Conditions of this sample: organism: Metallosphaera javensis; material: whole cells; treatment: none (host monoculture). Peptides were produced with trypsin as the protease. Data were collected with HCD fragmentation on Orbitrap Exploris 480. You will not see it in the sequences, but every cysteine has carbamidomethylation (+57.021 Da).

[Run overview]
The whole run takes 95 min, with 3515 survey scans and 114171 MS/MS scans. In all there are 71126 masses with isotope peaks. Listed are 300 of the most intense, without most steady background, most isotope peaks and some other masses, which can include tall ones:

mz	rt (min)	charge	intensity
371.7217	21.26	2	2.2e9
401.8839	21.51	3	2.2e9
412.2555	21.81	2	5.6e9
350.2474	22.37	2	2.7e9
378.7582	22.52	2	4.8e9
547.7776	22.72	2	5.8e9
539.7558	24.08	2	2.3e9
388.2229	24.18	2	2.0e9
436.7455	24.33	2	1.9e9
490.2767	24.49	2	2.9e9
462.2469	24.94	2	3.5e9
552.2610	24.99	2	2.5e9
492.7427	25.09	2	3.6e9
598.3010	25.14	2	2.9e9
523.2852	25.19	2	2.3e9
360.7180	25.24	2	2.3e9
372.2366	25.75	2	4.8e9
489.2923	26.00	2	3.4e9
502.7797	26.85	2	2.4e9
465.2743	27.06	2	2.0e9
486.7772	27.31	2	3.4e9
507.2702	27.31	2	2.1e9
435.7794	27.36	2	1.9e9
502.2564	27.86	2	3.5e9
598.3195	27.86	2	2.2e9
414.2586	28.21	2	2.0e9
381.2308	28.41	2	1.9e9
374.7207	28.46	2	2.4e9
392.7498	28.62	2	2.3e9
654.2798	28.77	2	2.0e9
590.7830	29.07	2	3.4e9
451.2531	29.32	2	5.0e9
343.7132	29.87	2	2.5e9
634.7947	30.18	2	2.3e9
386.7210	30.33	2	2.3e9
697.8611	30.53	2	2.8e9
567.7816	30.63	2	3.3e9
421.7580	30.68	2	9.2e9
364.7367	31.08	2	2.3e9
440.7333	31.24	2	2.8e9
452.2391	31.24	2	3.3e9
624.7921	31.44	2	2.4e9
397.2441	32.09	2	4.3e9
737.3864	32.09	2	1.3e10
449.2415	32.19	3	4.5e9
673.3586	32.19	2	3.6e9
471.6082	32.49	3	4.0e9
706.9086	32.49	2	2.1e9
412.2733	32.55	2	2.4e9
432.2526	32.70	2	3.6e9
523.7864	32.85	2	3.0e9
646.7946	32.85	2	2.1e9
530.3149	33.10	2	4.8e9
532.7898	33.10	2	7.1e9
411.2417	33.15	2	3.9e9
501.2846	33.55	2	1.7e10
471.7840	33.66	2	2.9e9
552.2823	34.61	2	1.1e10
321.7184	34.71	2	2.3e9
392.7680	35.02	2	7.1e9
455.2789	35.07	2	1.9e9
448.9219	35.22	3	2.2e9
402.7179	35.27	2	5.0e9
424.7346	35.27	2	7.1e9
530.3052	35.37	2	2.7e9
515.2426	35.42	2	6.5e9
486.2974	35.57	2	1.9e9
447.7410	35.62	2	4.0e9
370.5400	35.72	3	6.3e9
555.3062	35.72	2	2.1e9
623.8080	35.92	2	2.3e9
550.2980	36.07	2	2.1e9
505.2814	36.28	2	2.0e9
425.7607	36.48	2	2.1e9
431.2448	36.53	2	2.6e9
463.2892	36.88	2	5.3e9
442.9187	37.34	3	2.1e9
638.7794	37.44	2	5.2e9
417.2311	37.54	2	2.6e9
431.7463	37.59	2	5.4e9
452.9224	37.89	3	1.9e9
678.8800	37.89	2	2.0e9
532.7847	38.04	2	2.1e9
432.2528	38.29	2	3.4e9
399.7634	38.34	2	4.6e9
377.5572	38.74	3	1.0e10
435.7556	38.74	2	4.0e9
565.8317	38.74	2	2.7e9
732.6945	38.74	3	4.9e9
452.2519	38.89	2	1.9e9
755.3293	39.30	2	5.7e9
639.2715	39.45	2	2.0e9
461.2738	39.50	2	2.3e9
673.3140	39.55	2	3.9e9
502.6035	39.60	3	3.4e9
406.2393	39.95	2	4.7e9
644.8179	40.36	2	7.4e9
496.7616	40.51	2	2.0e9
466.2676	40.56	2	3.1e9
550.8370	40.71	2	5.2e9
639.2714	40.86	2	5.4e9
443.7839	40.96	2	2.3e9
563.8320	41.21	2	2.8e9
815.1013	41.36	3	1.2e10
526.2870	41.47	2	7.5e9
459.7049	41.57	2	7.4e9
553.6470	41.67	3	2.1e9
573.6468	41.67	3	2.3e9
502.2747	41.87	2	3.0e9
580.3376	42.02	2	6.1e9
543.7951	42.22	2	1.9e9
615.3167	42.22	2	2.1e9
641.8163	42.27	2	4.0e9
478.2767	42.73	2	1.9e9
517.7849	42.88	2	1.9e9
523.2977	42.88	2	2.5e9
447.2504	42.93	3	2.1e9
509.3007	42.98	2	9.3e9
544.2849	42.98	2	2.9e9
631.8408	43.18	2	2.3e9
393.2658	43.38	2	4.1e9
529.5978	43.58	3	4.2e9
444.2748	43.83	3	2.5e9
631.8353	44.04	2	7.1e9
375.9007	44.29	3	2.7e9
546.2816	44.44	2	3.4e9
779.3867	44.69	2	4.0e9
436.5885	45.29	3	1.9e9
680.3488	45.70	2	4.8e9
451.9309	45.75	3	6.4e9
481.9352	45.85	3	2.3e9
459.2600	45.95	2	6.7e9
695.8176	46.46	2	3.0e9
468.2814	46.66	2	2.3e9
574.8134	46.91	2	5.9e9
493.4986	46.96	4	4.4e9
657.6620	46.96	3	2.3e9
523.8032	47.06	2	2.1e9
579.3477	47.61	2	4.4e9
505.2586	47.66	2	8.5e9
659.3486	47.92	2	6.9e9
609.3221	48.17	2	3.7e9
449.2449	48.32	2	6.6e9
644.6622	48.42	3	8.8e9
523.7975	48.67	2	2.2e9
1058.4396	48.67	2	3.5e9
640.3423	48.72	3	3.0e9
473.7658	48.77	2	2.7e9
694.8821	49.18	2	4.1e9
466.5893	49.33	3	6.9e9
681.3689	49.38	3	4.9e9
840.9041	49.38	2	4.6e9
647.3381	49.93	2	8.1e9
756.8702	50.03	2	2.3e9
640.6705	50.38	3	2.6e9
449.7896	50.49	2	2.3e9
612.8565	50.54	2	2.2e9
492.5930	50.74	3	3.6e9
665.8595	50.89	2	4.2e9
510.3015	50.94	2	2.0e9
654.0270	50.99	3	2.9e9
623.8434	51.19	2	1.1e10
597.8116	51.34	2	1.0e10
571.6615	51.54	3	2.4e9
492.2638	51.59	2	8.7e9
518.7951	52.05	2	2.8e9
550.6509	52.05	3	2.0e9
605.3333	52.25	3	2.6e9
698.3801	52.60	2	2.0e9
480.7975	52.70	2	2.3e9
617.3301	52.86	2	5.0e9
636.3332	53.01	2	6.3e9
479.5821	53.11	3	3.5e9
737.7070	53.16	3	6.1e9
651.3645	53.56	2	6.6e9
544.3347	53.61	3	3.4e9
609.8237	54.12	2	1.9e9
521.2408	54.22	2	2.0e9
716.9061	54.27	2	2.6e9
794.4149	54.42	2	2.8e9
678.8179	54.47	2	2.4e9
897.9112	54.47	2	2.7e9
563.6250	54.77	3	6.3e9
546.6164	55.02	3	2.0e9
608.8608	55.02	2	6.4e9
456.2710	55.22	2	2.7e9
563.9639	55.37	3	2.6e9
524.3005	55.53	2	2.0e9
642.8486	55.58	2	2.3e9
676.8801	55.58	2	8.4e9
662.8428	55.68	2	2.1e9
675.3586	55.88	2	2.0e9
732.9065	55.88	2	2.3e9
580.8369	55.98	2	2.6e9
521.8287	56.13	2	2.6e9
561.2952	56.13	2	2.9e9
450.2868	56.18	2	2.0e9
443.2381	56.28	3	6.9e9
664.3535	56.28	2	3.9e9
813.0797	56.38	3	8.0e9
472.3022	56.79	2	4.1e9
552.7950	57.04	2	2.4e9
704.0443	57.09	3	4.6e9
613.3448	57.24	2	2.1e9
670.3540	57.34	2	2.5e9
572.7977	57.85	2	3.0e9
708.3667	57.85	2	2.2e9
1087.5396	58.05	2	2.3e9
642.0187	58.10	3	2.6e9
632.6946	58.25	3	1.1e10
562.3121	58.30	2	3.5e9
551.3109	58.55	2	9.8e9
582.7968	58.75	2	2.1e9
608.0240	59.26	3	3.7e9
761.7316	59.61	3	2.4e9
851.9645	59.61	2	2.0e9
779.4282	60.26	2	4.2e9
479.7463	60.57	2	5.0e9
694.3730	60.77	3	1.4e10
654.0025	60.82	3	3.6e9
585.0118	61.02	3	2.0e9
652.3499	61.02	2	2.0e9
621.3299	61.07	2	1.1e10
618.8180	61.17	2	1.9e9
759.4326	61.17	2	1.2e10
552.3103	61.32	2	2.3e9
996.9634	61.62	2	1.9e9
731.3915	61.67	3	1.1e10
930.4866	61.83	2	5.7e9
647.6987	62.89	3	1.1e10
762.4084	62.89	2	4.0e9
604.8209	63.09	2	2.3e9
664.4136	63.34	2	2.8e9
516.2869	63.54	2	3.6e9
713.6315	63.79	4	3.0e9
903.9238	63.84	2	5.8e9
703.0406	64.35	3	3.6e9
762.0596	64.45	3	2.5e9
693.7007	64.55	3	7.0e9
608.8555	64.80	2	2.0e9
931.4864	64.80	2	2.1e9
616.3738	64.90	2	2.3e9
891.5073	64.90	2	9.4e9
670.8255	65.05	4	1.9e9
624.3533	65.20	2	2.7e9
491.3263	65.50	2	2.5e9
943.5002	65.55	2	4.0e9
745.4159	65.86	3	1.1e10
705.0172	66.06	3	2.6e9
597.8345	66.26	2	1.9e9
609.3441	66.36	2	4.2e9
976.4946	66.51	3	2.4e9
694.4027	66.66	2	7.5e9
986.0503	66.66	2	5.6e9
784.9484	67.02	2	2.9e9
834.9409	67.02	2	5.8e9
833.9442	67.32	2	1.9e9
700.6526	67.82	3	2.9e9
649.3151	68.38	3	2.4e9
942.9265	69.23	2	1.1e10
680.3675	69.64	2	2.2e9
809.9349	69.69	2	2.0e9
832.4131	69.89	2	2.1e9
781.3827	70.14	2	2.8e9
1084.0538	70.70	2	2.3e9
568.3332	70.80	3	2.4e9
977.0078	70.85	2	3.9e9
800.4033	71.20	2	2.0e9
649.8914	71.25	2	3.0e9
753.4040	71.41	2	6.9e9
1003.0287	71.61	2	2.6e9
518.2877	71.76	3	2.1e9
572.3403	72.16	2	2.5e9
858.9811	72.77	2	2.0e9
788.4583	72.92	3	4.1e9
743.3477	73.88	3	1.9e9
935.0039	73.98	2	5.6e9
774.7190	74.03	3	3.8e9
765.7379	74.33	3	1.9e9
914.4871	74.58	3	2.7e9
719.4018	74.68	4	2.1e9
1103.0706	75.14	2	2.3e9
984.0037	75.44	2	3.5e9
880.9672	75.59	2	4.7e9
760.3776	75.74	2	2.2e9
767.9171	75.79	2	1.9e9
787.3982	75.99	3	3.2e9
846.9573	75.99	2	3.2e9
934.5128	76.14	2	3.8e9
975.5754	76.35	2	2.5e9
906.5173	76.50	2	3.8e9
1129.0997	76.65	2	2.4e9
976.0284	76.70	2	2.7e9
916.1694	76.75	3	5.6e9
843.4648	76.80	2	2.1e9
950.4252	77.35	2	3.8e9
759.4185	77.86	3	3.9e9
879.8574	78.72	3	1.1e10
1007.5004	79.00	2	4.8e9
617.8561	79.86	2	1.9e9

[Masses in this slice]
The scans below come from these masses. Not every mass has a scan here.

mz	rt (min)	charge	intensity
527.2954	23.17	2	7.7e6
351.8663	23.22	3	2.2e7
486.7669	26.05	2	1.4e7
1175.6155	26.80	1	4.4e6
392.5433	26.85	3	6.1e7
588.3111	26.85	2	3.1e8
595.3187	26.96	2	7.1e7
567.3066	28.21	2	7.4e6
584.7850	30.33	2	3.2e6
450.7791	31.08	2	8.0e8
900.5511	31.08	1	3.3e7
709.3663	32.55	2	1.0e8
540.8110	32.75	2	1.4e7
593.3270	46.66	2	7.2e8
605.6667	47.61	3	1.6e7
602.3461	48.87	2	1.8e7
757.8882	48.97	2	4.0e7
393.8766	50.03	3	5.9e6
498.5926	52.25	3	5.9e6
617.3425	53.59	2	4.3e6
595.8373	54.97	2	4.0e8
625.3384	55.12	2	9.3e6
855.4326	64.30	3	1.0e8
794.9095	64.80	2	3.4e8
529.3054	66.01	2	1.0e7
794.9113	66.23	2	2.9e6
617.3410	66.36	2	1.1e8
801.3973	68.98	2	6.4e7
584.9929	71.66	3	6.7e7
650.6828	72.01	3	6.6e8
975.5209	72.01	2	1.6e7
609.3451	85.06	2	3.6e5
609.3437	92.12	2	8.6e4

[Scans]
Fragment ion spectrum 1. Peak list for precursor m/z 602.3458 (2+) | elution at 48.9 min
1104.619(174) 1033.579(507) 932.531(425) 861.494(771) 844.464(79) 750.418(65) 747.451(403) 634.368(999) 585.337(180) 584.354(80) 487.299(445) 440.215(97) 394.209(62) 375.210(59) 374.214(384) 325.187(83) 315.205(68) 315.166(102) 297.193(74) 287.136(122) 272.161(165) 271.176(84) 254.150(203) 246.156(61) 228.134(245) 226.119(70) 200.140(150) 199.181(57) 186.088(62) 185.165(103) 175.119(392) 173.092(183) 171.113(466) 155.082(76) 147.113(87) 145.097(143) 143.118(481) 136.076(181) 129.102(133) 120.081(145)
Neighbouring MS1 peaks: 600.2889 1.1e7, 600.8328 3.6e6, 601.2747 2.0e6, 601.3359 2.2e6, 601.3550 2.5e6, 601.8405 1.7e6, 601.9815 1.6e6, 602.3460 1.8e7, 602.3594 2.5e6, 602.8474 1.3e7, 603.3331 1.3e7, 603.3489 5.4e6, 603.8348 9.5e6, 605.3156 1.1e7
Call: VATANLFLGAAR (99%)
Ions assigned: 175.119 (y1), 246.156 (y2), 374.214 (y4), 487.299 (y5), 634.368 (y6), 747.451 (y7), 861.494 (y8), 932.531 (y9), 1033.579 (y10), 1104.619 (y11), 171.113 (b2), 272.161 (b3), 844.464 (y8-NH3), 254.150 (b3-H2O), 325.187 (b4-H2O), 440.215 (b5-NH3), 143.118 (a2), 145.097 (internal AT-CO), 155.082 (internal AT-H2O), 173.092 (internal AT), 186.088 (internal AN), 200.140 (internal NL-CO), 228.134 (internal NL), 287.136 (internal TAN), 120.081 (imm. F)

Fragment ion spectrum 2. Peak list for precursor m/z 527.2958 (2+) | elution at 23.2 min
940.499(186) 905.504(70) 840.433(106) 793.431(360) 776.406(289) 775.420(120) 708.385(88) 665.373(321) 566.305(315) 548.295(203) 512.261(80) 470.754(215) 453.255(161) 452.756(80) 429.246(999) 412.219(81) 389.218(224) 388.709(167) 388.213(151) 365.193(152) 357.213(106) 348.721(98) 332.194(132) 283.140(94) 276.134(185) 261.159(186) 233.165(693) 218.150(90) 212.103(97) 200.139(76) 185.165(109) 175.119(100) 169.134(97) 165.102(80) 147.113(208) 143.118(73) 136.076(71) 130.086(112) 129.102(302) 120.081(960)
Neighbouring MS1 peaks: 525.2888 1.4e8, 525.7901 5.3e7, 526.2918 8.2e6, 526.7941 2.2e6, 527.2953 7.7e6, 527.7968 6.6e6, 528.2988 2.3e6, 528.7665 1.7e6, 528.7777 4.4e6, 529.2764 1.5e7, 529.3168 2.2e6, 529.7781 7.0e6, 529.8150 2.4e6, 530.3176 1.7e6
Call: LFQVHPNAK (99%)
Ions assigned: 147.113 (y1), 218.150 (y2), 332.194 (y3), 429.246 (y4), 566.305 (y5), 665.373 (y6), 793.431 (y7), 940.499 (y8), 470.754 (y8^2), 261.159 (b2), 389.218 (b3), 129.102 (y1-H2O), 130.086 (y1-NH3), 200.139 (y2-H2O), 412.219 (y4-NH3), 776.406 (y7-NH3), 388.709 (y7-NH3^2), 233.165 (a2), 212.103 (internal PN), 276.134 (internal FQ), 283.140 (internal PNA), 365.193 (internal QVH), 512.261 (internal FQVH), 120.081 (imm. F)

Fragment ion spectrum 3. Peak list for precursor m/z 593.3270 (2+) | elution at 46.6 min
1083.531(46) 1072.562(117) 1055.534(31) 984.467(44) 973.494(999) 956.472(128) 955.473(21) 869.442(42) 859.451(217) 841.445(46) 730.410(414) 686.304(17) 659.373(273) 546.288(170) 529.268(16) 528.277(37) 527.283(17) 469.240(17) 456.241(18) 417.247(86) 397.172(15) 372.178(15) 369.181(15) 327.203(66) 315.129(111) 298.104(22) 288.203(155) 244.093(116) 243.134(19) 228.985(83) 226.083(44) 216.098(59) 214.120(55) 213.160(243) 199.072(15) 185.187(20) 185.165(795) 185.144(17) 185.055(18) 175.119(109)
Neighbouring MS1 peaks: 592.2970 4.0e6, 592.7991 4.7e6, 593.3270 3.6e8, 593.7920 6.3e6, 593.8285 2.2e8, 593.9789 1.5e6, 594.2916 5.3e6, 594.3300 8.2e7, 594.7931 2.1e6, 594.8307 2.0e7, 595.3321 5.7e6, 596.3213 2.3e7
Call: LVNEALEELR (99%)
Ions assigned: 175.119 (y1), 288.203 (y2), 417.247 (y3), 546.288 (y4), 659.373 (y5), 730.410 (y6), 859.451 (y7), 973.494 (y8), 1072.562 (y9), 213.160 (b2), 327.203 (b3), 456.241 (b4), 527.283 (b5), 528.277 (y4-H2O), 841.445 (y7-H2O), 956.472 (y8-NH3), 1055.534 (y9-NH3), 185.165 (a2), 214.120 (internal VN), 216.098 (internal NE-CO), 226.083 (internal NE-H2O), 243.134 (internal LE), 244.093 (internal NE), 315.129 (internal NEA), 372.178 (internal LEE)

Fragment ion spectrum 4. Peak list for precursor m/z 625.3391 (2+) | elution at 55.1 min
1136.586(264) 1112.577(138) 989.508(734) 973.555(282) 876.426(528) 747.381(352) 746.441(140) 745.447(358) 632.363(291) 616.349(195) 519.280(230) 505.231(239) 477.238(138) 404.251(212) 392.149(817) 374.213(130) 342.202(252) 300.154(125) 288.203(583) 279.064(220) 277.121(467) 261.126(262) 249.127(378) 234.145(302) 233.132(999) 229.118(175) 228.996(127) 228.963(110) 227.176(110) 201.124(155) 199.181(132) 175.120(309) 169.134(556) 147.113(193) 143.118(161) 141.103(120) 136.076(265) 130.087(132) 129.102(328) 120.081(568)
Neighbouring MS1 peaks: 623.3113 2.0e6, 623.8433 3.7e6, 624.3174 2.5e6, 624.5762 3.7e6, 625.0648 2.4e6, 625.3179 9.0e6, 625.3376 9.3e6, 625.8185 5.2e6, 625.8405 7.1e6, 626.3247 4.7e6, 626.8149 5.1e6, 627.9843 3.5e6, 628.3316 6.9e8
Call: IM[Dioxidation]DIIIDAVSK (90%)
Ions assigned: 147.113 (y1), 234.145 (y2), 404.251 (y4), 519.280 (y5), 632.363 (y6), 745.447 (y7), 973.555 (y9), 1136.586 (y10), 277.121 (b2), 392.149 (b3), 505.231 (b4), 129.102 (y1-H2O), 130.087 (y1-NH3), 249.127 (a2), 477.238 (a4), 300.154 (internal IDA), 342.202 (internal DII)

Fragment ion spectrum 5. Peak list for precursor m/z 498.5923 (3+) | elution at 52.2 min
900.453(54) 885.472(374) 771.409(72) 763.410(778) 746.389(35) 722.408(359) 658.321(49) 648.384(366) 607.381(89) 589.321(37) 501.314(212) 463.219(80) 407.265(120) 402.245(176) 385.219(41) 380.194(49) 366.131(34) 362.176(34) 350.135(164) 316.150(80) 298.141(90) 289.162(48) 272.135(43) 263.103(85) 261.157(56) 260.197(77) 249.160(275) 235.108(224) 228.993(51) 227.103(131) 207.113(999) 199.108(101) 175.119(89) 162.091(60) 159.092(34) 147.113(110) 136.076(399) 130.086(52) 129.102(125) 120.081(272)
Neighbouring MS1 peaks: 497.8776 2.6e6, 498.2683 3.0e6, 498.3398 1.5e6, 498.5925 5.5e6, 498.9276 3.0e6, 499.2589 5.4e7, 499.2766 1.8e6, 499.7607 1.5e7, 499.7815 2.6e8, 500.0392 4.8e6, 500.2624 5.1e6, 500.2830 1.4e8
Call: LEHIWPEDVLDK (55%)
Ions assigned: 147.113 (y1), 589.321 (y5), 380.194 (b3), 129.102 (y1-H2O), 130.086 (y1-NH3), 362.176 (b3-H2O), 159.092 (imm. W)

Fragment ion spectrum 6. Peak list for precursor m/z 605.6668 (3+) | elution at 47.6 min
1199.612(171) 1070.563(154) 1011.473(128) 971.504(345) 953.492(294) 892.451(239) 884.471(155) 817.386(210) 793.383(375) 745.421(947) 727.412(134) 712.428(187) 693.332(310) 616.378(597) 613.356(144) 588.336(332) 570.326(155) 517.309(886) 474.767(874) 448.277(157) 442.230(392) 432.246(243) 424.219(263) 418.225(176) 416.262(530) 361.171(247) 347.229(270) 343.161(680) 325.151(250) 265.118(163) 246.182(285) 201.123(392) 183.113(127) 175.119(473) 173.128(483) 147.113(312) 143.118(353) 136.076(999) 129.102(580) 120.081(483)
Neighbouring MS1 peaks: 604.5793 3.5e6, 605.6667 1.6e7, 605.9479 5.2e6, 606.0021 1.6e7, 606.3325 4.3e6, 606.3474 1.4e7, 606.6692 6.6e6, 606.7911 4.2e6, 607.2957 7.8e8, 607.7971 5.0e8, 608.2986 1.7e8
Call: KIIEEVGDSVEVTGLAR (99%)
Ions assigned: 175.119 (y1), 416.262 (y4), 517.309 (y5), 616.378 (y6), 745.421 (y7), 613.356 (b5), 712.428 (b6), 884.471 (b8), 971.504 (b9), 1070.563 (b10), 1199.612 (b11), 727.412 (y7-H2O), 953.492 (b9-H2O)

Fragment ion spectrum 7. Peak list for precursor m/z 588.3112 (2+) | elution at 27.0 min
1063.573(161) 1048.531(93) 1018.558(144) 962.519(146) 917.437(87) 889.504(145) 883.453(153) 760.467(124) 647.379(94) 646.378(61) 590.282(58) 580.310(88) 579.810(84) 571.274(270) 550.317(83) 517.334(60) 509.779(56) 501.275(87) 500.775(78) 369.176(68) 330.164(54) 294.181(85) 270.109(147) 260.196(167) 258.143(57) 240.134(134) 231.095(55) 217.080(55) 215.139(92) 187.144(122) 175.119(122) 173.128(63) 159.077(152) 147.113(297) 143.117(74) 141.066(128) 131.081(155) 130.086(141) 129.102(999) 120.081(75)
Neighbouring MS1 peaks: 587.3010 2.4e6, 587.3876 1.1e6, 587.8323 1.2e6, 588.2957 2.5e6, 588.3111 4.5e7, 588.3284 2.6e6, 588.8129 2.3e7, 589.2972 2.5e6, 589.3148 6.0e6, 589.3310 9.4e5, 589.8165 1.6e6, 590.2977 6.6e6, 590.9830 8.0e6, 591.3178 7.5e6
Call: GTEELEKELK (99%)
Ions assigned: 147.113 (y1), 260.196 (y2), 517.334 (y4), 646.378 (y5), 159.077 (b2), 129.102 (y1-H2O), 130.086 (y1-NH3), 141.066 (b2-H2O), 270.109 (b3-H2O), 131.081 (a2)

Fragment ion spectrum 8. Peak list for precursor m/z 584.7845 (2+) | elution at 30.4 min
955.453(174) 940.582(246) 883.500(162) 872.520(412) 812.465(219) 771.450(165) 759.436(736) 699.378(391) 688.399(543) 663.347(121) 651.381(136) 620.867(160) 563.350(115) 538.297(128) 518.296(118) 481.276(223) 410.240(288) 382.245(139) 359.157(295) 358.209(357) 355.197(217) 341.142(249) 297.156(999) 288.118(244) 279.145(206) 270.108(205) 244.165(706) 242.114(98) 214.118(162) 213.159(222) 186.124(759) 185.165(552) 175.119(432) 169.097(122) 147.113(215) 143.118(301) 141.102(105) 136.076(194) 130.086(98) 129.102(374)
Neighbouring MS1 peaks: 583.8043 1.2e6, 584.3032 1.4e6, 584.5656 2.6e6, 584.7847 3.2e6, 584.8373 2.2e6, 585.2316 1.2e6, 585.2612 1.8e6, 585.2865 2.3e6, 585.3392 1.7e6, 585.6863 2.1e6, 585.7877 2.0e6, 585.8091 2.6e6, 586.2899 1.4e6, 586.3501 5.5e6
Call: NVYEGTFPNK (90%)
Ions assigned: 147.113 (y1), 358.209 (y3), 663.347 (y6), 955.453 (y8), 214.118 (b2), 129.102 (y1-H2O), 130.086 (y1-NH3), 186.124 (a2), 136.076 (imm. Y)

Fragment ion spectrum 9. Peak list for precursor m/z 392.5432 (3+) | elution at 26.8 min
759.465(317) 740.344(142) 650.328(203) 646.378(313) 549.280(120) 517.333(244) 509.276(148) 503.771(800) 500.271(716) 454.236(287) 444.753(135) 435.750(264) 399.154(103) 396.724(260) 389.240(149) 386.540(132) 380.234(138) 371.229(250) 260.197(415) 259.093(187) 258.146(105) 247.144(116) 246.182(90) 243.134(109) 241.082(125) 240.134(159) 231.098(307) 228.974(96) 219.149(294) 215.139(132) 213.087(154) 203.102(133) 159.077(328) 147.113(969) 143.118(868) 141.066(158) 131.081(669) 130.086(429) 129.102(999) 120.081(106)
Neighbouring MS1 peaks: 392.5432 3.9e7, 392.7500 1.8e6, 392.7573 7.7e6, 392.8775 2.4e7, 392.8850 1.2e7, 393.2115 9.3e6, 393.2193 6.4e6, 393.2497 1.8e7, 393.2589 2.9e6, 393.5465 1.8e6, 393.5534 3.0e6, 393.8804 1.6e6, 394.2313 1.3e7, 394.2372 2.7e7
The same neutral mass as scan 7, at another charge and at about the same time. Recurring here: that scan's b2, y1, y2, y4 and y5.
Call: GTEELEKELK (99%)
Ions assigned: 147.113 (y1), 260.197 (y2), 389.240 (y3), 517.333 (y4), 646.378 (y5), 759.465 (y6), 380.234 (y6^2), 444.753 (y7^2), 509.276 (y8^2), 159.077 (b2), 129.102 (y1-H2O), 130.086 (y1-NH3), 371.229 (y3-H2O), 435.750 (y7-H2O^2), 500.271 (y8-H2O^2), 141.066 (b2-H2O), 399.154 (b4-H2O), 131.081 (a2), 386.540 (p-H2O^3), 203.102 (internal TE-CO), 213.087 (internal TE-H2O), 215.139 (internal EL-CO), 231.098 (internal TE), 240.134 (internal EK-H2O), 241.082 (internal EE-H2O), 243.134 (internal EL), 258.146 (internal EK), 259.093 (internal EE)

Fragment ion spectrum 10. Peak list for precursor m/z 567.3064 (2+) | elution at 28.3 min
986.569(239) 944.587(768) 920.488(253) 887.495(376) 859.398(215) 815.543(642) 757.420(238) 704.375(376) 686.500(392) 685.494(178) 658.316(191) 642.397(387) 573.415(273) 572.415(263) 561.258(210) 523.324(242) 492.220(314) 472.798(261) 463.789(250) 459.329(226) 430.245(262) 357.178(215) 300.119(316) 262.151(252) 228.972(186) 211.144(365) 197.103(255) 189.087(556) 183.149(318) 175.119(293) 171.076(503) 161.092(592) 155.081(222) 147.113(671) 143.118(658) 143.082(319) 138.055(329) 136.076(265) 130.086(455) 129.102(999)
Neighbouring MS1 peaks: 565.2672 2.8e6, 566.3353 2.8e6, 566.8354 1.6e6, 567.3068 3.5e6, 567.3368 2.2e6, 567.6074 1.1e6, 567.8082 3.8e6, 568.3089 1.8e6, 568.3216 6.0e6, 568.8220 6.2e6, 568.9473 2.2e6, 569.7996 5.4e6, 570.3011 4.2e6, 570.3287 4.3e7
Call: GRYDVLPTGR (99%)
Ions assigned: 175.119 (y1), 430.245 (y4), 642.397 (y6), 757.420 (y7), 920.488 (y8), 492.220 (b4), 704.375 (b6), 197.103 (b2-NH3), 136.076 (imm. Y)

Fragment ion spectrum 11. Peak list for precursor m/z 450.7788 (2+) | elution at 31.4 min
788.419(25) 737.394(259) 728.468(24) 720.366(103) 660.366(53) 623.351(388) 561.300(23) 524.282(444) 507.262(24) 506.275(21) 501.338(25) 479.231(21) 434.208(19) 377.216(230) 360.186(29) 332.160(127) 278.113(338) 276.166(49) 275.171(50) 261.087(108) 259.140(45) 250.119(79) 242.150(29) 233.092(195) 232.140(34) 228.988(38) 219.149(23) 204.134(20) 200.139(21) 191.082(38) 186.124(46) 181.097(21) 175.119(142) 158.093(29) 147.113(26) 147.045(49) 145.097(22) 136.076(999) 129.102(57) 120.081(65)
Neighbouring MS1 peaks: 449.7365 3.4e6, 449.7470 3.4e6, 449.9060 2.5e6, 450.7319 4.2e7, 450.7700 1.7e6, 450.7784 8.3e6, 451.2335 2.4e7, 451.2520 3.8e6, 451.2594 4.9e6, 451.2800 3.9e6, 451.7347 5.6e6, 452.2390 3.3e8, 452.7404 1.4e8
Call: ATNILIAGK (90%)
Ions assigned: 147.113 (y1), 204.134 (y2), 275.171 (y3), 501.338 (y5), 728.468 (y7), 129.102 (y1-H2O), 186.124 (y2-H2O), 145.097 (a2), 259.140 (a3)
Another precursor seems to contribute: YNVFTTR/2 at m/z 450.73, with 175.119 (y1), 276.166 (y2), 278.113 (b2), 377.216 (y3), 524.282 (y4), 623.351 (y5), 737.394 (y6)

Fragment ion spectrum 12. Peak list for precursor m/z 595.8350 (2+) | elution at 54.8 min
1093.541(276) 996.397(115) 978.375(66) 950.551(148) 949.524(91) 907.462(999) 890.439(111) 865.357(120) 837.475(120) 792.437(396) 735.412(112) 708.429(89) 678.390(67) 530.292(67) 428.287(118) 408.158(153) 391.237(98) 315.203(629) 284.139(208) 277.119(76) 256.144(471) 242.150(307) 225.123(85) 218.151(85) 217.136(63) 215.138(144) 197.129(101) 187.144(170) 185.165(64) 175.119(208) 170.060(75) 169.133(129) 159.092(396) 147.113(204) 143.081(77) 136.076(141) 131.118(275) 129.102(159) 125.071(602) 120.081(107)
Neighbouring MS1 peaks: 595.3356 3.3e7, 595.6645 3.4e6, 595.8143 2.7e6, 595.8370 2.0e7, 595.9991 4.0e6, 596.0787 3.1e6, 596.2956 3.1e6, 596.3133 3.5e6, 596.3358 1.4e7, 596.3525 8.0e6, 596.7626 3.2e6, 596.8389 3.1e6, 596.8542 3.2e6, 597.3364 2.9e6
Call: TLMLAGNVPFK (90%)
Ions assigned: 147.113 (y1), 391.237 (y3), 215.138 (b2), 530.292 (b5), 129.102 (y1-H2O), 197.129 (b2-H2O), 187.144 (a2), 120.081 (imm. F)

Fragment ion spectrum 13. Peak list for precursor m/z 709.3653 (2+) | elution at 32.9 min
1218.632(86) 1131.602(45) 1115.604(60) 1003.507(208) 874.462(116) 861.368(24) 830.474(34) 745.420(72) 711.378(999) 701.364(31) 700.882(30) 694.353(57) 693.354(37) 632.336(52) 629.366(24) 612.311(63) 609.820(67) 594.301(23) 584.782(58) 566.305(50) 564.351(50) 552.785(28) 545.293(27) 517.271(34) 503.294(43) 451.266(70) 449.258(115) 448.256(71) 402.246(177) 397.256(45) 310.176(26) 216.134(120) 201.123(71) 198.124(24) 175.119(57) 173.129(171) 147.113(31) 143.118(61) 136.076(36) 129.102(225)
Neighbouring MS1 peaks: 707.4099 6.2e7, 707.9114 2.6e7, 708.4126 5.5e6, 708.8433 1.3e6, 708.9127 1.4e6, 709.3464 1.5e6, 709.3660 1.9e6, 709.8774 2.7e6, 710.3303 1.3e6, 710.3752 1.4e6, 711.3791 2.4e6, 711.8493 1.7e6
Call: unknown
Part of the spectrum fits: SLSKEELEQLSR/2 at m/z 709.88, with 175.119 (y1), 201.123 (b2), 503.294 (y4), 545.293 (b5), 632.336 (y5), 745.420 (y6), 874.462 (y7), 1003.507 (y8), 1131.602 (y9), 1218.632 (y10)

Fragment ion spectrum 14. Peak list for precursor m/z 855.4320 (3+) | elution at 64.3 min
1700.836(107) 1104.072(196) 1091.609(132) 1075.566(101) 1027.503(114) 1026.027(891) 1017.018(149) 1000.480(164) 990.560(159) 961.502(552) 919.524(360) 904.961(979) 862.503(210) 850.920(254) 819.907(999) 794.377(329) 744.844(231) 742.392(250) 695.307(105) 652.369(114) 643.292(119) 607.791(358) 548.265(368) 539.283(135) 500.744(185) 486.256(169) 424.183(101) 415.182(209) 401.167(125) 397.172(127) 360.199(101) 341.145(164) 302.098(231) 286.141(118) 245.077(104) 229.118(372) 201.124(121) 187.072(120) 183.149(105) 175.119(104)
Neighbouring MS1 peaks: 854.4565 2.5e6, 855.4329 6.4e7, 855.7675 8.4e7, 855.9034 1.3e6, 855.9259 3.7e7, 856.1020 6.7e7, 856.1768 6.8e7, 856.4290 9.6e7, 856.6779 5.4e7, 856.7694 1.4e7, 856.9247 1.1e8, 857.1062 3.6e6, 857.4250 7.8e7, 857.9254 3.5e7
Call: LDEGVELVAPLVDVDEEPREGQR (99%)
Ions assigned: 175.119 (y1), 360.199 (y3), 742.392 (y6), 1000.480 (y8), 500.744 (y8^2), 607.791 (y10^2), 819.907 (y14^2), 904.961 (y16^2), 961.502 (y17^2), 1026.027 (y18^2), 1075.566 (y19^2), 1104.072 (y20^2), 229.118 (b2), 415.182 (b4), 643.292 (b6), 1017.018 (y18-H2O^2), 397.172 (b4-H2O), 201.124 (a2), 187.072 (internal EG), 245.077 (internal DE), 286.141 (internal EGV), 302.098 (internal DEG), 401.167 (internal DEGV)

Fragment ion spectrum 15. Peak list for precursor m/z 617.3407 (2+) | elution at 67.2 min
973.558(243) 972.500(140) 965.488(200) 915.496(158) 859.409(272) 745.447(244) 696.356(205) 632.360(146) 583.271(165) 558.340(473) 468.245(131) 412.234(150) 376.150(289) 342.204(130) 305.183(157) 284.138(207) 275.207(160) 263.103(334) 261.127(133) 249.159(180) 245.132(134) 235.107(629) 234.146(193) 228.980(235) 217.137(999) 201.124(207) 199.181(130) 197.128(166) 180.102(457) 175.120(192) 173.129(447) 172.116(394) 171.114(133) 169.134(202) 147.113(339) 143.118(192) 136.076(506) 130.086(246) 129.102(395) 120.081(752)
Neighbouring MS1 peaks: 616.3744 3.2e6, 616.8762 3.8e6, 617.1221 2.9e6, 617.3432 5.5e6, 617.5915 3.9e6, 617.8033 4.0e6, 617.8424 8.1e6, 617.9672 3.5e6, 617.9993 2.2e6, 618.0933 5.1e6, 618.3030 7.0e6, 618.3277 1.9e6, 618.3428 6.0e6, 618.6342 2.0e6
Compared with scan 4, this peptide measures about 16.00 Da lighter. Recurring here: that scan's y1, y2, y6, y7 and y9. Moved by the same mass: scan 4's b2 to 261.127, b3 to 376.150.
Call: IM[Oxidation]DIIIDAVSK (99%)
Ions assigned: 147.113 (y1), 234.146 (y2), 632.360 (y6), 745.447 (y7), 973.558 (y9), 261.127 (b2), 376.150 (b3), 129.102 (y1-H2O), 130.086 (y1-NH3), 197.128 (b2-CH4SO)

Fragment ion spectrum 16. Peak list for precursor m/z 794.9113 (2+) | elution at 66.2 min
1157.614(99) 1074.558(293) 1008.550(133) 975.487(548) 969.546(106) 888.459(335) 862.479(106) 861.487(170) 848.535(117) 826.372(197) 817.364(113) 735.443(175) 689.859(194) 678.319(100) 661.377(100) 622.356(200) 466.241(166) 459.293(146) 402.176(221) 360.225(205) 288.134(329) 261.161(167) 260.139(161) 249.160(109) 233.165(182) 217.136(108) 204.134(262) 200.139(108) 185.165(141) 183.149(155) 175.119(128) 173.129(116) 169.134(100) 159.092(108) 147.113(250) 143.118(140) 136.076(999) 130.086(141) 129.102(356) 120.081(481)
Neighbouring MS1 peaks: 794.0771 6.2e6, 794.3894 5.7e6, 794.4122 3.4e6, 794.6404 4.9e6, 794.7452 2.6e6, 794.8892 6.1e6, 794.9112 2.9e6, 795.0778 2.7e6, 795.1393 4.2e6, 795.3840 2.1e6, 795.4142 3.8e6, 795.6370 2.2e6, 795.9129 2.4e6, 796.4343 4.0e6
Call: TWNLVSPLPDAYGR (99%)
Ions assigned: 175.119 (y1), 466.241 (y4), 678.319 (y6), 888.459 (y8), 975.487 (y9), 1074.558 (y10), 288.134 (b2), 402.176 (b3), 1008.550 (b9), 260.139 (a2), 136.076 (imm. Y), 159.092 (imm. W)

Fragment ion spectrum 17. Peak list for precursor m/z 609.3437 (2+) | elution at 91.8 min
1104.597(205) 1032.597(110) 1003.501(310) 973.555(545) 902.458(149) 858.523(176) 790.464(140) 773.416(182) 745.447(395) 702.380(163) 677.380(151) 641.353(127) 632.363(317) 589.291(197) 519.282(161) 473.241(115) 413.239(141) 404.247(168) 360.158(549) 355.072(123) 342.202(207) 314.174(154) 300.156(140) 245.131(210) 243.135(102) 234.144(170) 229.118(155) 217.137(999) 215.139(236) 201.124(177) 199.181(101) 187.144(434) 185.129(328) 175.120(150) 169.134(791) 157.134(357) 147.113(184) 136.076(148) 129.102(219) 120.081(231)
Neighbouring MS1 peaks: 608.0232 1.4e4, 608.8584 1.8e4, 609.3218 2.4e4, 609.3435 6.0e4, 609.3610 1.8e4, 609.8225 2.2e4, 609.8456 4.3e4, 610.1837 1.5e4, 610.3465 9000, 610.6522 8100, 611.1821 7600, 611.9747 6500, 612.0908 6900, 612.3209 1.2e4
Compared with scan 15, this peptide measures about 15.99 Da lighter. Recurring here: scan 15's y1, y2, y6, y7 and y9. Moved by the same mass: scan 15's b2 to 245.131, b3 to 360.158.
Call: IMDIIIDAVSK (99%)
Ions assigned: 147.113 (y1), 234.144 (y2), 404.247 (y4), 519.282 (y5), 632.363 (y6), 745.447 (y7), 858.523 (y8), 973.555 (y9), 1104.597 (y10), 245.131 (b2), 360.158 (b3), 473.241 (b4), 129.102 (y1-H2O), 217.137 (a2), 201.124 (internal DI-CO), 229.118 (internal DI), 300.156 (internal IDA), 342.202 (internal DII), 413.239 (internal IIDA)

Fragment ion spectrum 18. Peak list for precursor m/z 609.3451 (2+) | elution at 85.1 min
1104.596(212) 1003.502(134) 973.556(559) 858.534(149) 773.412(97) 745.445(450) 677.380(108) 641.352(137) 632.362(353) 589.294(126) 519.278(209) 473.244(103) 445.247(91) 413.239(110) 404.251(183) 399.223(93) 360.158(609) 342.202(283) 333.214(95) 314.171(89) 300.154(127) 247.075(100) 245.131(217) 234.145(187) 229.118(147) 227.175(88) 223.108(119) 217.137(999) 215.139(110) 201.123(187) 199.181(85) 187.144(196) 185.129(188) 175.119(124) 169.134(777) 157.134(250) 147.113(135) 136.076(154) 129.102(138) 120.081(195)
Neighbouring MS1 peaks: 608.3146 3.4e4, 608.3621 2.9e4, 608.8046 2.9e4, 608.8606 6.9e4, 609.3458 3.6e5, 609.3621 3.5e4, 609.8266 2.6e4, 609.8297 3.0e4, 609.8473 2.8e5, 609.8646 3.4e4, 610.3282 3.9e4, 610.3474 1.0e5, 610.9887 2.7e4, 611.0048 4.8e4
The same precursor as scan 17, but 7 min earlier. Shared peaks include scan 17's y2, y4, y5, y6, y7, y8, y9 and y10.
Call: IMDIIIDAVSK (99%)
Ions assigned: 147.113 (y1), 234.145 (y2), 333.214 (y3), 404.251 (y4), 519.278 (y5), 632.362 (y6), 745.445 (y7), 858.534 (y8), 973.556 (y9), 1104.596 (y10), 245.131 (b2), 360.158 (b3), 473.244 (b4), 129.102 (y1-H2O), 217.137 (a2), 445.247 (a4), 199.181 (internal II-CO), 201.123 (internal DI-CO), 227.175 (internal II), 229.118 (internal DI), 247.075 (internal MD), 300.154 (internal IDA), 342.202 (internal DII), 399.223 (internal IDAV), 413.239 (internal IIDA)

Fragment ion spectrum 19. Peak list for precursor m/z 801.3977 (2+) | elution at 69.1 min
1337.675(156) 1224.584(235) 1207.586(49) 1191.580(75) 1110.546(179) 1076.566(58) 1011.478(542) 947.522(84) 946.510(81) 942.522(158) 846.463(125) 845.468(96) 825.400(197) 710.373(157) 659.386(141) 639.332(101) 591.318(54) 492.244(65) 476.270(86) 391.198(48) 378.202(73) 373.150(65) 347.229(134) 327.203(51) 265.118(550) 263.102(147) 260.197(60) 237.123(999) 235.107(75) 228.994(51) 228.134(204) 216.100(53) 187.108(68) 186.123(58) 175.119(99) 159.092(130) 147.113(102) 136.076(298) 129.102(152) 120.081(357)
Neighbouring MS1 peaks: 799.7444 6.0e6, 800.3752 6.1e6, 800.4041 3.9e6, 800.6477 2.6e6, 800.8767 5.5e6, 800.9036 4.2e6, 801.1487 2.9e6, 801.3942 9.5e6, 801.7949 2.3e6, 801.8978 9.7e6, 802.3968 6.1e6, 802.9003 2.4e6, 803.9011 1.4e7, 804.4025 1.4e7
Call: TYLNVWDAYESLK (99%)
Ions assigned: 147.113 (y1), 260.197 (y2), 347.229 (y3), 476.270 (y4), 639.332 (y5), 710.373 (y6), 825.400 (y7), 1011.478 (y8), 1110.546 (y9), 1224.584 (y10), 1337.675 (y11), 265.118 (b2), 378.202 (b3), 492.244 (b4), 591.318 (b5), 129.102 (y1-H2O), 237.123 (a2), 228.134 (internal LN), 235.107 (internal AY), 327.203 (internal LNV), 373.150 (internal WDA), 391.198 (internal YLN), 136.076 (imm. Y), 159.092 (imm. W)

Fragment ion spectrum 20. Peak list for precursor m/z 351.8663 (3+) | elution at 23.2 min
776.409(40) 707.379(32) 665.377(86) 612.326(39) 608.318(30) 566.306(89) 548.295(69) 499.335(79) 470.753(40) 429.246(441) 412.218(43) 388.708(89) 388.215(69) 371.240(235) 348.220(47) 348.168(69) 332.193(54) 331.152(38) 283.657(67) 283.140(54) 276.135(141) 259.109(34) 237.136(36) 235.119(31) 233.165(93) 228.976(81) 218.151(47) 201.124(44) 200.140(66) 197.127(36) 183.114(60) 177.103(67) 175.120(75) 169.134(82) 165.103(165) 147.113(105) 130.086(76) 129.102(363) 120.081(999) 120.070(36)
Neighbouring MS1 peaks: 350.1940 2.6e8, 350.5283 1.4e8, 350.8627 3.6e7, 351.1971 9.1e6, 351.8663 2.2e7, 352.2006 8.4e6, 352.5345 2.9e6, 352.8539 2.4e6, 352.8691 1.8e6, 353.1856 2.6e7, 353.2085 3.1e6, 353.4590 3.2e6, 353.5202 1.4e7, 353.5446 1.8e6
Same neutral mass as scan 2, in a different charge state and at about the same time. The peaks in common include scan 2's y1, y2, y3, y4, y5, y6 and y8^2.
Call: LFQVHPNAK (99%)
Ions assigned: 147.113 (y1), 218.151 (y2), 332.193 (y3), 429.246 (y4), 566.306 (y5), 283.657 (y5^2), 665.377 (y6), 470.753 (y8^2), 129.102 (y1-H2O), 130.086 (y1-NH3), 200.140 (y2-H2O), 201.124 (y2-NH3), 412.218 (y4-NH3), 776.409 (y7-NH3), 388.708 (y7-NH3^2), 608.318 (b5-NH3), 233.165 (a2), 235.119 (internal HP), 237.136 (internal VH), 276.135 (internal FQ), 283.140 (internal PNA), 120.081 (imm. F)

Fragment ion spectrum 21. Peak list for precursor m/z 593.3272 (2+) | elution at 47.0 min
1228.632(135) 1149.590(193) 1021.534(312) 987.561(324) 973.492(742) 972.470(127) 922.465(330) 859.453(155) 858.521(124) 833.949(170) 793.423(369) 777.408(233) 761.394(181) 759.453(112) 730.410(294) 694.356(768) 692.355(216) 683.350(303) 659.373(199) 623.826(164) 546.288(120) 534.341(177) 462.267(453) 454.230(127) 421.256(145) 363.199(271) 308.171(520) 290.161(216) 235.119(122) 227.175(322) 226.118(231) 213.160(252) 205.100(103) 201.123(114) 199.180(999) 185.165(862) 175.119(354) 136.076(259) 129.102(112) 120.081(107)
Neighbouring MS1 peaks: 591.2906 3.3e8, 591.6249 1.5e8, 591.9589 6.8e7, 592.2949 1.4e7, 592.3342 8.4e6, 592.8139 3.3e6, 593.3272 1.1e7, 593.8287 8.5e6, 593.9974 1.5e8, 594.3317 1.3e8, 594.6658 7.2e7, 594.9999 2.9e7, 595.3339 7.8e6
Same precursor as scan 3 and at about the same time. The peaks in common include that scan's b2, y1, y4, y5, y6, y7 and y8.
Call: LVNEALEELR (99%)
Ions assigned: 175.119 (y1), 546.288 (y4), 659.373 (y5), 730.410 (y6), 859.453 (y7), 973.492 (y8), 213.160 (b2), 185.165 (a2)
Another precursor seems to contribute: LLAVHPQVEVTMVTSR/3 at m/z 594.00, with 227.175 (b2), 363.199 (y3), 462.267 (y4), 534.341 (b5), 694.356 (y6), 759.453 (b7), 793.423 (y7), 858.521 (b8), 922.465 (y8), 987.561 (b9), 1021.534 (y9), 1149.590 (y10)

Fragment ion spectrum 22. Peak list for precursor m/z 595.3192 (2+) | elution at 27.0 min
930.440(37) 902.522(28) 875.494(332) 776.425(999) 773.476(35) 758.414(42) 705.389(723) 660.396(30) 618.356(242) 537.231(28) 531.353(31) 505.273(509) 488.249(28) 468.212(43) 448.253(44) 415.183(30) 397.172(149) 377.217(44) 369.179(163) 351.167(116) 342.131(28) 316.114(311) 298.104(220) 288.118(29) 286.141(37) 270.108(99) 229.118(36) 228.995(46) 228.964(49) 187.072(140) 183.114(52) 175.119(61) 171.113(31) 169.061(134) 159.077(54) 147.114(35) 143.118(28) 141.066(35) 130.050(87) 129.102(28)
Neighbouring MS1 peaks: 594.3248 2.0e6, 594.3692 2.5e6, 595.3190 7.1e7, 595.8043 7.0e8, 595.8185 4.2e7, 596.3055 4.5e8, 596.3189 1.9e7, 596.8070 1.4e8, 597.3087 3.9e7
Call: GTEELEK[Methyl]ELK (30%); alternatively GTEELEKE[Methyl]LK (10%)
The peaks do not settle the modification site.
Ions assigned (top candidate): 147.114 (y1), 531.353 (y4), 660.396 (y5), 773.476 (y6), 902.522 (y7), 159.077 (b2), 288.118 (b3), 930.440 (b8), 129.102 (y1-H2O), 141.066 (b2-H2O), 270.108 (b3-H2O)

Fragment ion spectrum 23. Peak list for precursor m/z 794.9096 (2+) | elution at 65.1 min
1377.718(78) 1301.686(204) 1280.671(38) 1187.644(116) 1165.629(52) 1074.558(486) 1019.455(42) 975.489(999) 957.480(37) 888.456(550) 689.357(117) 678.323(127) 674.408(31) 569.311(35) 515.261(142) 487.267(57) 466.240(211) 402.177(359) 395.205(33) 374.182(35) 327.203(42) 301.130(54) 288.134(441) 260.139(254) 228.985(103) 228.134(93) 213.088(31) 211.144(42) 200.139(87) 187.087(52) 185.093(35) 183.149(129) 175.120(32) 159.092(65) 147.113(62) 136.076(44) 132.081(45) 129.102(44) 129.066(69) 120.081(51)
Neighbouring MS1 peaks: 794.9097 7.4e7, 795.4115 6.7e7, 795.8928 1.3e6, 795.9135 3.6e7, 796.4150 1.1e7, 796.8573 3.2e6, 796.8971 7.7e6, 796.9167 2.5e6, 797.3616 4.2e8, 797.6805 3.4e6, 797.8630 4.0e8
The same precursor as scan 16. Recurring here: scan 16's b2, b3, y1, y4, y6, y8, y9 and y10.
Call: TWNLVSPLPDAYGR (99%)
Ions assigned: 175.120 (y1), 395.205 (y3), 466.240 (y4), 678.323 (y6), 888.456 (y8), 975.489 (y9), 1074.558 (y10), 1187.644 (y11), 1301.686 (y12), 288.134 (b2), 402.177 (b3), 515.261 (b4), 957.480 (y9-H2O), 260.139 (a2), 374.182 (a3), 487.267 (a4), 183.149 (internal PL-CO), 185.093 (internal SP), 200.139 (internal NL-CO), 211.144 (internal PL), 213.088 (internal PD), 228.134 (internal NL), 301.130 (internal WN), 327.203 (internal NLV), 136.076 (imm. Y), 159.092 (imm. W)

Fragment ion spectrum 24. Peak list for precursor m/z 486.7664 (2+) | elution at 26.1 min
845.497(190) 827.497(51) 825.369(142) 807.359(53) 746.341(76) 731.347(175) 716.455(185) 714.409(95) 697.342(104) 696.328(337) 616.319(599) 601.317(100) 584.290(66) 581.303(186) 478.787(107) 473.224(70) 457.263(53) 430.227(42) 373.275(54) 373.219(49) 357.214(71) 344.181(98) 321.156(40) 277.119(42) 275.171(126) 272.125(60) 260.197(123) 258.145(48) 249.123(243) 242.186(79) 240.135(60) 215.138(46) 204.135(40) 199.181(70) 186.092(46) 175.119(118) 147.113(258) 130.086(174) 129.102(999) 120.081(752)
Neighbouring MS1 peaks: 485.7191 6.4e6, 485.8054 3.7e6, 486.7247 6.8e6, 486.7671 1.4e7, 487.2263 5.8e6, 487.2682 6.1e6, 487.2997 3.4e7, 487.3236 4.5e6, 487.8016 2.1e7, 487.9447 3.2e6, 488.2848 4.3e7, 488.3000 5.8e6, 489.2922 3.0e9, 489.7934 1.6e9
Call: LKDPWTGR (95%)
Ions assigned: 175.119 (y1), 616.319 (y5), 731.347 (y6), 430.227 (y7^2), 242.186 (b2), 357.214 (b3)

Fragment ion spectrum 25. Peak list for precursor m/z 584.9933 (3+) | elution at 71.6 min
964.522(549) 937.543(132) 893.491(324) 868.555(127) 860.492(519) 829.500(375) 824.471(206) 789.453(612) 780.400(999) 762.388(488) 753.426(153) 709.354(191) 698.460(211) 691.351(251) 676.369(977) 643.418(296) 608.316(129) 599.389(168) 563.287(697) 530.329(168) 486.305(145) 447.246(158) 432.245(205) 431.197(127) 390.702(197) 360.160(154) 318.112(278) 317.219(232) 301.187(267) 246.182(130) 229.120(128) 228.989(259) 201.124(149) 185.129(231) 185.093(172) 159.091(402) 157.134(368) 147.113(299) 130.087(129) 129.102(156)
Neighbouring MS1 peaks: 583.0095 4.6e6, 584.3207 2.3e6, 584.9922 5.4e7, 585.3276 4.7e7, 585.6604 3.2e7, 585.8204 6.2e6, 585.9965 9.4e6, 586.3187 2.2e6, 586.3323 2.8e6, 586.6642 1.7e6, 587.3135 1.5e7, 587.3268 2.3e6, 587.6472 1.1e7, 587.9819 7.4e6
Call: VGGHGSLTALAILMDAVK (99%)
Ions assigned: 147.113 (y1), 246.182 (y2), 317.219 (y3), 432.245 (y4), 563.287 (y5), 676.369 (y6), 789.453 (y7), 860.492 (y8), 608.316 (b7), 780.400 (b9), 390.702 (b9^2), 893.491 (b10), 447.246 (b10^2), 964.522 (b11), 130.087 (y1-NH3), 691.351 (b8-H2O), 762.388 (b9-H2O), 129.102 (a2), 157.134 (internal AL-CO), 185.129 (internal AL), 201.124 (internal SL), 318.112 (internal MDA), 360.160 (internal LMD), 431.197 (internal LMDA)
Another precursor seems to contribute: LDWEVELGIVIGKPGK/3 at m/z 585.00, with 229.120 (b2), 301.187 (y3), 486.305 (y5), 599.389 (y6), 698.460 (y7)

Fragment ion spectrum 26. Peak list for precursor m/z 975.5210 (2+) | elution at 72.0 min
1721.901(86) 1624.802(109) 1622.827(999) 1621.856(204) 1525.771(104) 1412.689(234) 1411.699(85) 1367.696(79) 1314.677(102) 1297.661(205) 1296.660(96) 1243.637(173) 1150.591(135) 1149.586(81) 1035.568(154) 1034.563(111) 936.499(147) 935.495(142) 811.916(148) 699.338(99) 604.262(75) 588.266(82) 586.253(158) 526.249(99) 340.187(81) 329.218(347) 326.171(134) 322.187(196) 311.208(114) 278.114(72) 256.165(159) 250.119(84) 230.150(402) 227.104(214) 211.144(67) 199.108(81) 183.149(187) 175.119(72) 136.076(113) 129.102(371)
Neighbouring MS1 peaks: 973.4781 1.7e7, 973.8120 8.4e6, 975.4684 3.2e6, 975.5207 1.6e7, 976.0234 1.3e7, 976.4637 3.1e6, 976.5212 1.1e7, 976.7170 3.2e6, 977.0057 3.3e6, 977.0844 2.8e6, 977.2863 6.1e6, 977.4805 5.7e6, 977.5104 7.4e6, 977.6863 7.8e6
Call: TKVPLDFDVFENISLGR (99%)
Ions assigned: 175.119 (y1), 935.495 (y8), 1034.563 (y9), 1149.586 (y10), 1296.660 (y11), 230.150 (b2), 329.218 (b3), 311.208 (b3-H2O), 326.171 (internal PLD), 588.266 (internal PLDFD), 936.499 (y8 isotope)

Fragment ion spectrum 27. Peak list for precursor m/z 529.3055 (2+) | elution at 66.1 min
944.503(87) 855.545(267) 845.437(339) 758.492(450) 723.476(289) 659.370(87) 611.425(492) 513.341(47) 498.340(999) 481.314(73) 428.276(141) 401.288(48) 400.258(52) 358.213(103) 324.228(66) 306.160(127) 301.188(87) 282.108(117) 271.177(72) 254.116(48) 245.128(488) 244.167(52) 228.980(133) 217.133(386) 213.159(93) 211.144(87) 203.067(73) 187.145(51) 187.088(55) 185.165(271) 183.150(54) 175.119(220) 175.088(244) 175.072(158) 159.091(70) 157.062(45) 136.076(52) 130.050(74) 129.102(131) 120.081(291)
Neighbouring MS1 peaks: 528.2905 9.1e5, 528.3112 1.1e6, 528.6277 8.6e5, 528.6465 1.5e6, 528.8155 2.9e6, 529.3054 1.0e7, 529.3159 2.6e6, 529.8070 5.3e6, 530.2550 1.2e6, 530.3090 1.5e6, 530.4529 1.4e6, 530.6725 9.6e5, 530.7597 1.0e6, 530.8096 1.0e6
Call: DSPFLPIIR (99%)
Ions assigned: 175.119 (y1), 401.288 (y3), 498.340 (y4), 611.425 (y5), 758.492 (y6), 855.545 (y7), 428.276 (y7^2), 203.067 (b2), 271.177 (y2-NH3), 481.314 (y4-NH3), 282.108 (b3-H2O), 175.072 (a2), 183.150 (internal LP-CO), 211.144 (internal LP), 217.133 (internal PF-CO), 245.128 (internal PF), 324.228 (internal LPI), 358.213 (internal PFL), 120.081 (imm. F)

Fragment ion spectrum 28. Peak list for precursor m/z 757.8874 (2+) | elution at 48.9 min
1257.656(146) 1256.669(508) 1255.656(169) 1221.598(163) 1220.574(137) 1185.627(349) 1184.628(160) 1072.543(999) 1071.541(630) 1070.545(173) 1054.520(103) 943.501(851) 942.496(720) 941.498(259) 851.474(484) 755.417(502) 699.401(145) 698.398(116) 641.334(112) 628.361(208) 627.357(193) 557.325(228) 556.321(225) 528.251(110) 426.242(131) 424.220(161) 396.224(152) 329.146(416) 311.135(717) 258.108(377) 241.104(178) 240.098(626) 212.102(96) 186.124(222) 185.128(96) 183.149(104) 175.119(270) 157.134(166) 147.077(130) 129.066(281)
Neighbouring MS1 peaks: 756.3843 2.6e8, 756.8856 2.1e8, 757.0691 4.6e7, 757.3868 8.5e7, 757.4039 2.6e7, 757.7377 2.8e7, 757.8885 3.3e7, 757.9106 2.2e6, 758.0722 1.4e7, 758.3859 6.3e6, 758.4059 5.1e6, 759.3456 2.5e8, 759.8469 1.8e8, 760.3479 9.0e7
Call: EQAIEWGAAGPNLR as its M+3 isotope (99%)
Ions assigned: 175.119 (y1), 556.321 (y5), 627.357 (y6), 698.398 (y7), 755.417 (y8), 941.498 (y9), 1070.545 (y10), 258.108 (b2), 329.146 (b3), 240.098 (b2-H2O), 311.135 (b3-H2O), 424.220 (b4-H2O), 557.325 (y5 isotope), 628.361 (y6 isotope), 699.401 (y7 isotope), 942.496 (y9 isotope), 943.501 (y9 2nd isotope), 1071.541 (y10 isotope), 1072.543 (y10 2nd isotope)

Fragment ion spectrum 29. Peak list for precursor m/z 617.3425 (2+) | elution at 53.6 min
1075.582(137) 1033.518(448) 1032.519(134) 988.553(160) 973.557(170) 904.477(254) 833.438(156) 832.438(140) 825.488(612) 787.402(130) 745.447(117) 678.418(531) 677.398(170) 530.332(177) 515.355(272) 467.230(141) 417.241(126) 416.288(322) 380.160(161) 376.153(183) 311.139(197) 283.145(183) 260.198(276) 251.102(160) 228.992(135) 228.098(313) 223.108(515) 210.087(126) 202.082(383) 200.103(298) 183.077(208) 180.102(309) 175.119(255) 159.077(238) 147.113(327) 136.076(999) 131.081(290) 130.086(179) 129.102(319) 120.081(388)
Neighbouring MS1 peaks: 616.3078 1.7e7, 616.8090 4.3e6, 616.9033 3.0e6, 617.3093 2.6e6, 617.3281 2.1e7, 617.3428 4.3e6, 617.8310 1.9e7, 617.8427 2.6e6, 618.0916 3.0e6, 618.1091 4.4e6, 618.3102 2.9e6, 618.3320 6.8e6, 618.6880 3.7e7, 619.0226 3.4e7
The same precursor as scan 15, but 14 min earlier. Recurring here: that scan's b3, y1, y7 and y9.
Call: IM[Oxidation]DIIIDAVSK (90%)
Ions assigned: 147.113 (y1), 745.447 (y7), 973.557 (y9), 376.153 (b3), 129.102 (y1-H2O), 130.086 (y1-NH3)
Another precursor seems to contribute: ASSYFYVGVIK/2 at m/z 617.33, with 159.077 (b2), 260.198 (y2), 416.288 (y4), 515.355 (y5), 678.418 (y6), 825.488 (y7), 988.553 (y8), 1075.582 (y9)

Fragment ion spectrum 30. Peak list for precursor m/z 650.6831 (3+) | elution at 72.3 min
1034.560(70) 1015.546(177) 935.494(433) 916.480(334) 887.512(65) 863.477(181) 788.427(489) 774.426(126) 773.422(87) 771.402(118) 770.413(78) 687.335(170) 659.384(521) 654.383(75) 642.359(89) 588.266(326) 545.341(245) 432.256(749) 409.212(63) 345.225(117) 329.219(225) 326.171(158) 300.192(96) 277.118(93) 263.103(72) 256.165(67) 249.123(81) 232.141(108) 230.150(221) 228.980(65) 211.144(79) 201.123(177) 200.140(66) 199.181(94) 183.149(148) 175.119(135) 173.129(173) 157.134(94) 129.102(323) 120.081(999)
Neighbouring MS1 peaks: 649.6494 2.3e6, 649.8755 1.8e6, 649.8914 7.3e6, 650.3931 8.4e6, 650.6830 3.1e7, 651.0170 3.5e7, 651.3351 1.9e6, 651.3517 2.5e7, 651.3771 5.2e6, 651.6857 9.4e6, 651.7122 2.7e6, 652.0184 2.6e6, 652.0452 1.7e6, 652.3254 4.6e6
The same neutral mass as scan 26, at another charge and at about the same time. Shared peaks include scan 26's b2, b3, y1, y8 and y9.
Call: TKVPLDFDVFENISLGR (99%)
Ions assigned: 175.119 (y1), 232.141 (y2), 345.225 (y3), 432.256 (y4), 545.341 (y5), 659.384 (y6), 788.427 (y7), 935.494 (y8), 1034.560 (y9), 230.150 (b2), 329.219 (b3), 654.383 (b6), 916.480 (b8), 1015.546 (b9), 642.359 (y6-NH3), 770.413 (y7-H2O), 771.402 (y7-NH3), 173.129 (internal IS-CO), 183.149 (internal PL-CO), 201.123 (internal IS), 211.144 (internal PL), 249.123 (internal FE-CO), 263.103 (internal DF), 277.118 (internal FE), 326.171 (internal PLD), 588.266 (internal PLDFD), 687.335 (internal PLDFDV), 120.081 (imm. F)

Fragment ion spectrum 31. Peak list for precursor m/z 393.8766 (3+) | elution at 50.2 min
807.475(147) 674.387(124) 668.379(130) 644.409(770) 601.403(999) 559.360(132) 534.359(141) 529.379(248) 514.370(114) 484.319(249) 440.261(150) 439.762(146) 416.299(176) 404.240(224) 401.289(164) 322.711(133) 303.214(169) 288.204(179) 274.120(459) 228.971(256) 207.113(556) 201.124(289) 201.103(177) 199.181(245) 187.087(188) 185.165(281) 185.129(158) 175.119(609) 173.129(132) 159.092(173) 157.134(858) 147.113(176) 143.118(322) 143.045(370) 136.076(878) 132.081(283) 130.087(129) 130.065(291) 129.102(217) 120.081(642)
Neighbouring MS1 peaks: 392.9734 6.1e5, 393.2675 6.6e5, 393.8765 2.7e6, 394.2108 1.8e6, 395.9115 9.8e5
Call: DWAYDLIKR (99%)
Ions assigned: 175.119 (y1), 303.214 (y2), 416.299 (y3), 529.379 (y4), 644.409 (y5), 322.711 (y5^2), 807.475 (y6), 404.240 (y6^2), 439.762 (y7^2), 274.120 (a2), 136.076 (imm. Y), 159.092 (imm. W), 440.261 (y7^2 isotope)

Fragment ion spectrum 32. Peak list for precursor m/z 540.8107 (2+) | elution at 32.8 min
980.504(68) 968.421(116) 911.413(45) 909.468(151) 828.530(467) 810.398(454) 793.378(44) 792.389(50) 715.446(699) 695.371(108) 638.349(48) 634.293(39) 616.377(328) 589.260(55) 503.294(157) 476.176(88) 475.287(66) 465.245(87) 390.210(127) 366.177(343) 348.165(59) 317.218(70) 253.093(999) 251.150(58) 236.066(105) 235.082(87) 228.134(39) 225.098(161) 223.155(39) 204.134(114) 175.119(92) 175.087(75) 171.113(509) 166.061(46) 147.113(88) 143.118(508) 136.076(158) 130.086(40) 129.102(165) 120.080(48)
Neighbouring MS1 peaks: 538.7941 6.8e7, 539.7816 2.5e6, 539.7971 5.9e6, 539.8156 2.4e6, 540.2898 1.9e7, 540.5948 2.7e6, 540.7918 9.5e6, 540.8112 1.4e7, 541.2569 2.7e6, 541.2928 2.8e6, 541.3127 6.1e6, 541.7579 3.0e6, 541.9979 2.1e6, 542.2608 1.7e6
Call: DHIVLIGTGR (99%)
Ions assigned: 175.119 (y1), 390.210 (y4), 503.294 (y5), 616.377 (y6), 715.446 (y7), 828.530 (y8), 253.093 (b2), 366.177 (b3), 465.245 (b4), 235.082 (b2-H2O), 348.165 (b3-H2O), 225.098 (a2), 143.118 (internal IG-CO), 171.113 (internal IG), 223.155 (internal HI-CO), 251.150 (internal HI)

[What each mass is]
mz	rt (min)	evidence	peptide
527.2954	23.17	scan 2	LFQVHPNAK
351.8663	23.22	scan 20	LFQVHPNAK
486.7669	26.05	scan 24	LKDPWTGR
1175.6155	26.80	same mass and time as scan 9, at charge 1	GTEELEKELK
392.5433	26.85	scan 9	GTEELEKELK
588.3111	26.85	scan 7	GTEELEKELK
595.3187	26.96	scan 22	GTEELEK[Methyl]ELK (only a guess)
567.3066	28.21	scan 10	GRYDVLPTGR
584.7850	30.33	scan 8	NVYEGTFPNK
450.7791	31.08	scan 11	ATNILIAGK
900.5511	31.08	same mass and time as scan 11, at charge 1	ATNILIAGK
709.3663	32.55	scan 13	unknown
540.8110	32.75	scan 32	DHIVLIGTGR
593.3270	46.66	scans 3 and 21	LVNEALEELR
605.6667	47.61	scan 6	KIIEEVGDSVEVTGLAR
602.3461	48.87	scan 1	VATANLFLGAAR
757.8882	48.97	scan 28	EQAIEWGAAGPNLR as its M+3 isotope
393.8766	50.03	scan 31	DWAYDLIKR
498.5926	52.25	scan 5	LEHIWPEDVLDK (uncertain)
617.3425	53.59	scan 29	IM[Oxidation]DIIIDAVSK
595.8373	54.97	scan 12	TLMLAGNVPFK
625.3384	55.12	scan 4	IM[Dioxidation]DIIIDAVSK
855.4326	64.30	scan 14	LDEGVELVAPLVDVDEEPREGQR
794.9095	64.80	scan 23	TWNLVSPLPDAYGR
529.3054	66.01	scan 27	DSPFLPIIR
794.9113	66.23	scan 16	TWNLVSPLPDAYGR
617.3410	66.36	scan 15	IM[Oxidation]DIIIDAVSK
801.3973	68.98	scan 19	TYLNVWDAYESLK
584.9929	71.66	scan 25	VGGHGSLTALAILMDAVK
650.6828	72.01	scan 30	TKVPLDFDVFENISLGR
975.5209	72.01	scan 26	TKVPLDFDVFENISLGR
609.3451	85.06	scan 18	IMDIIIDAVSK
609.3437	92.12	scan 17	IMDIIIDAVSK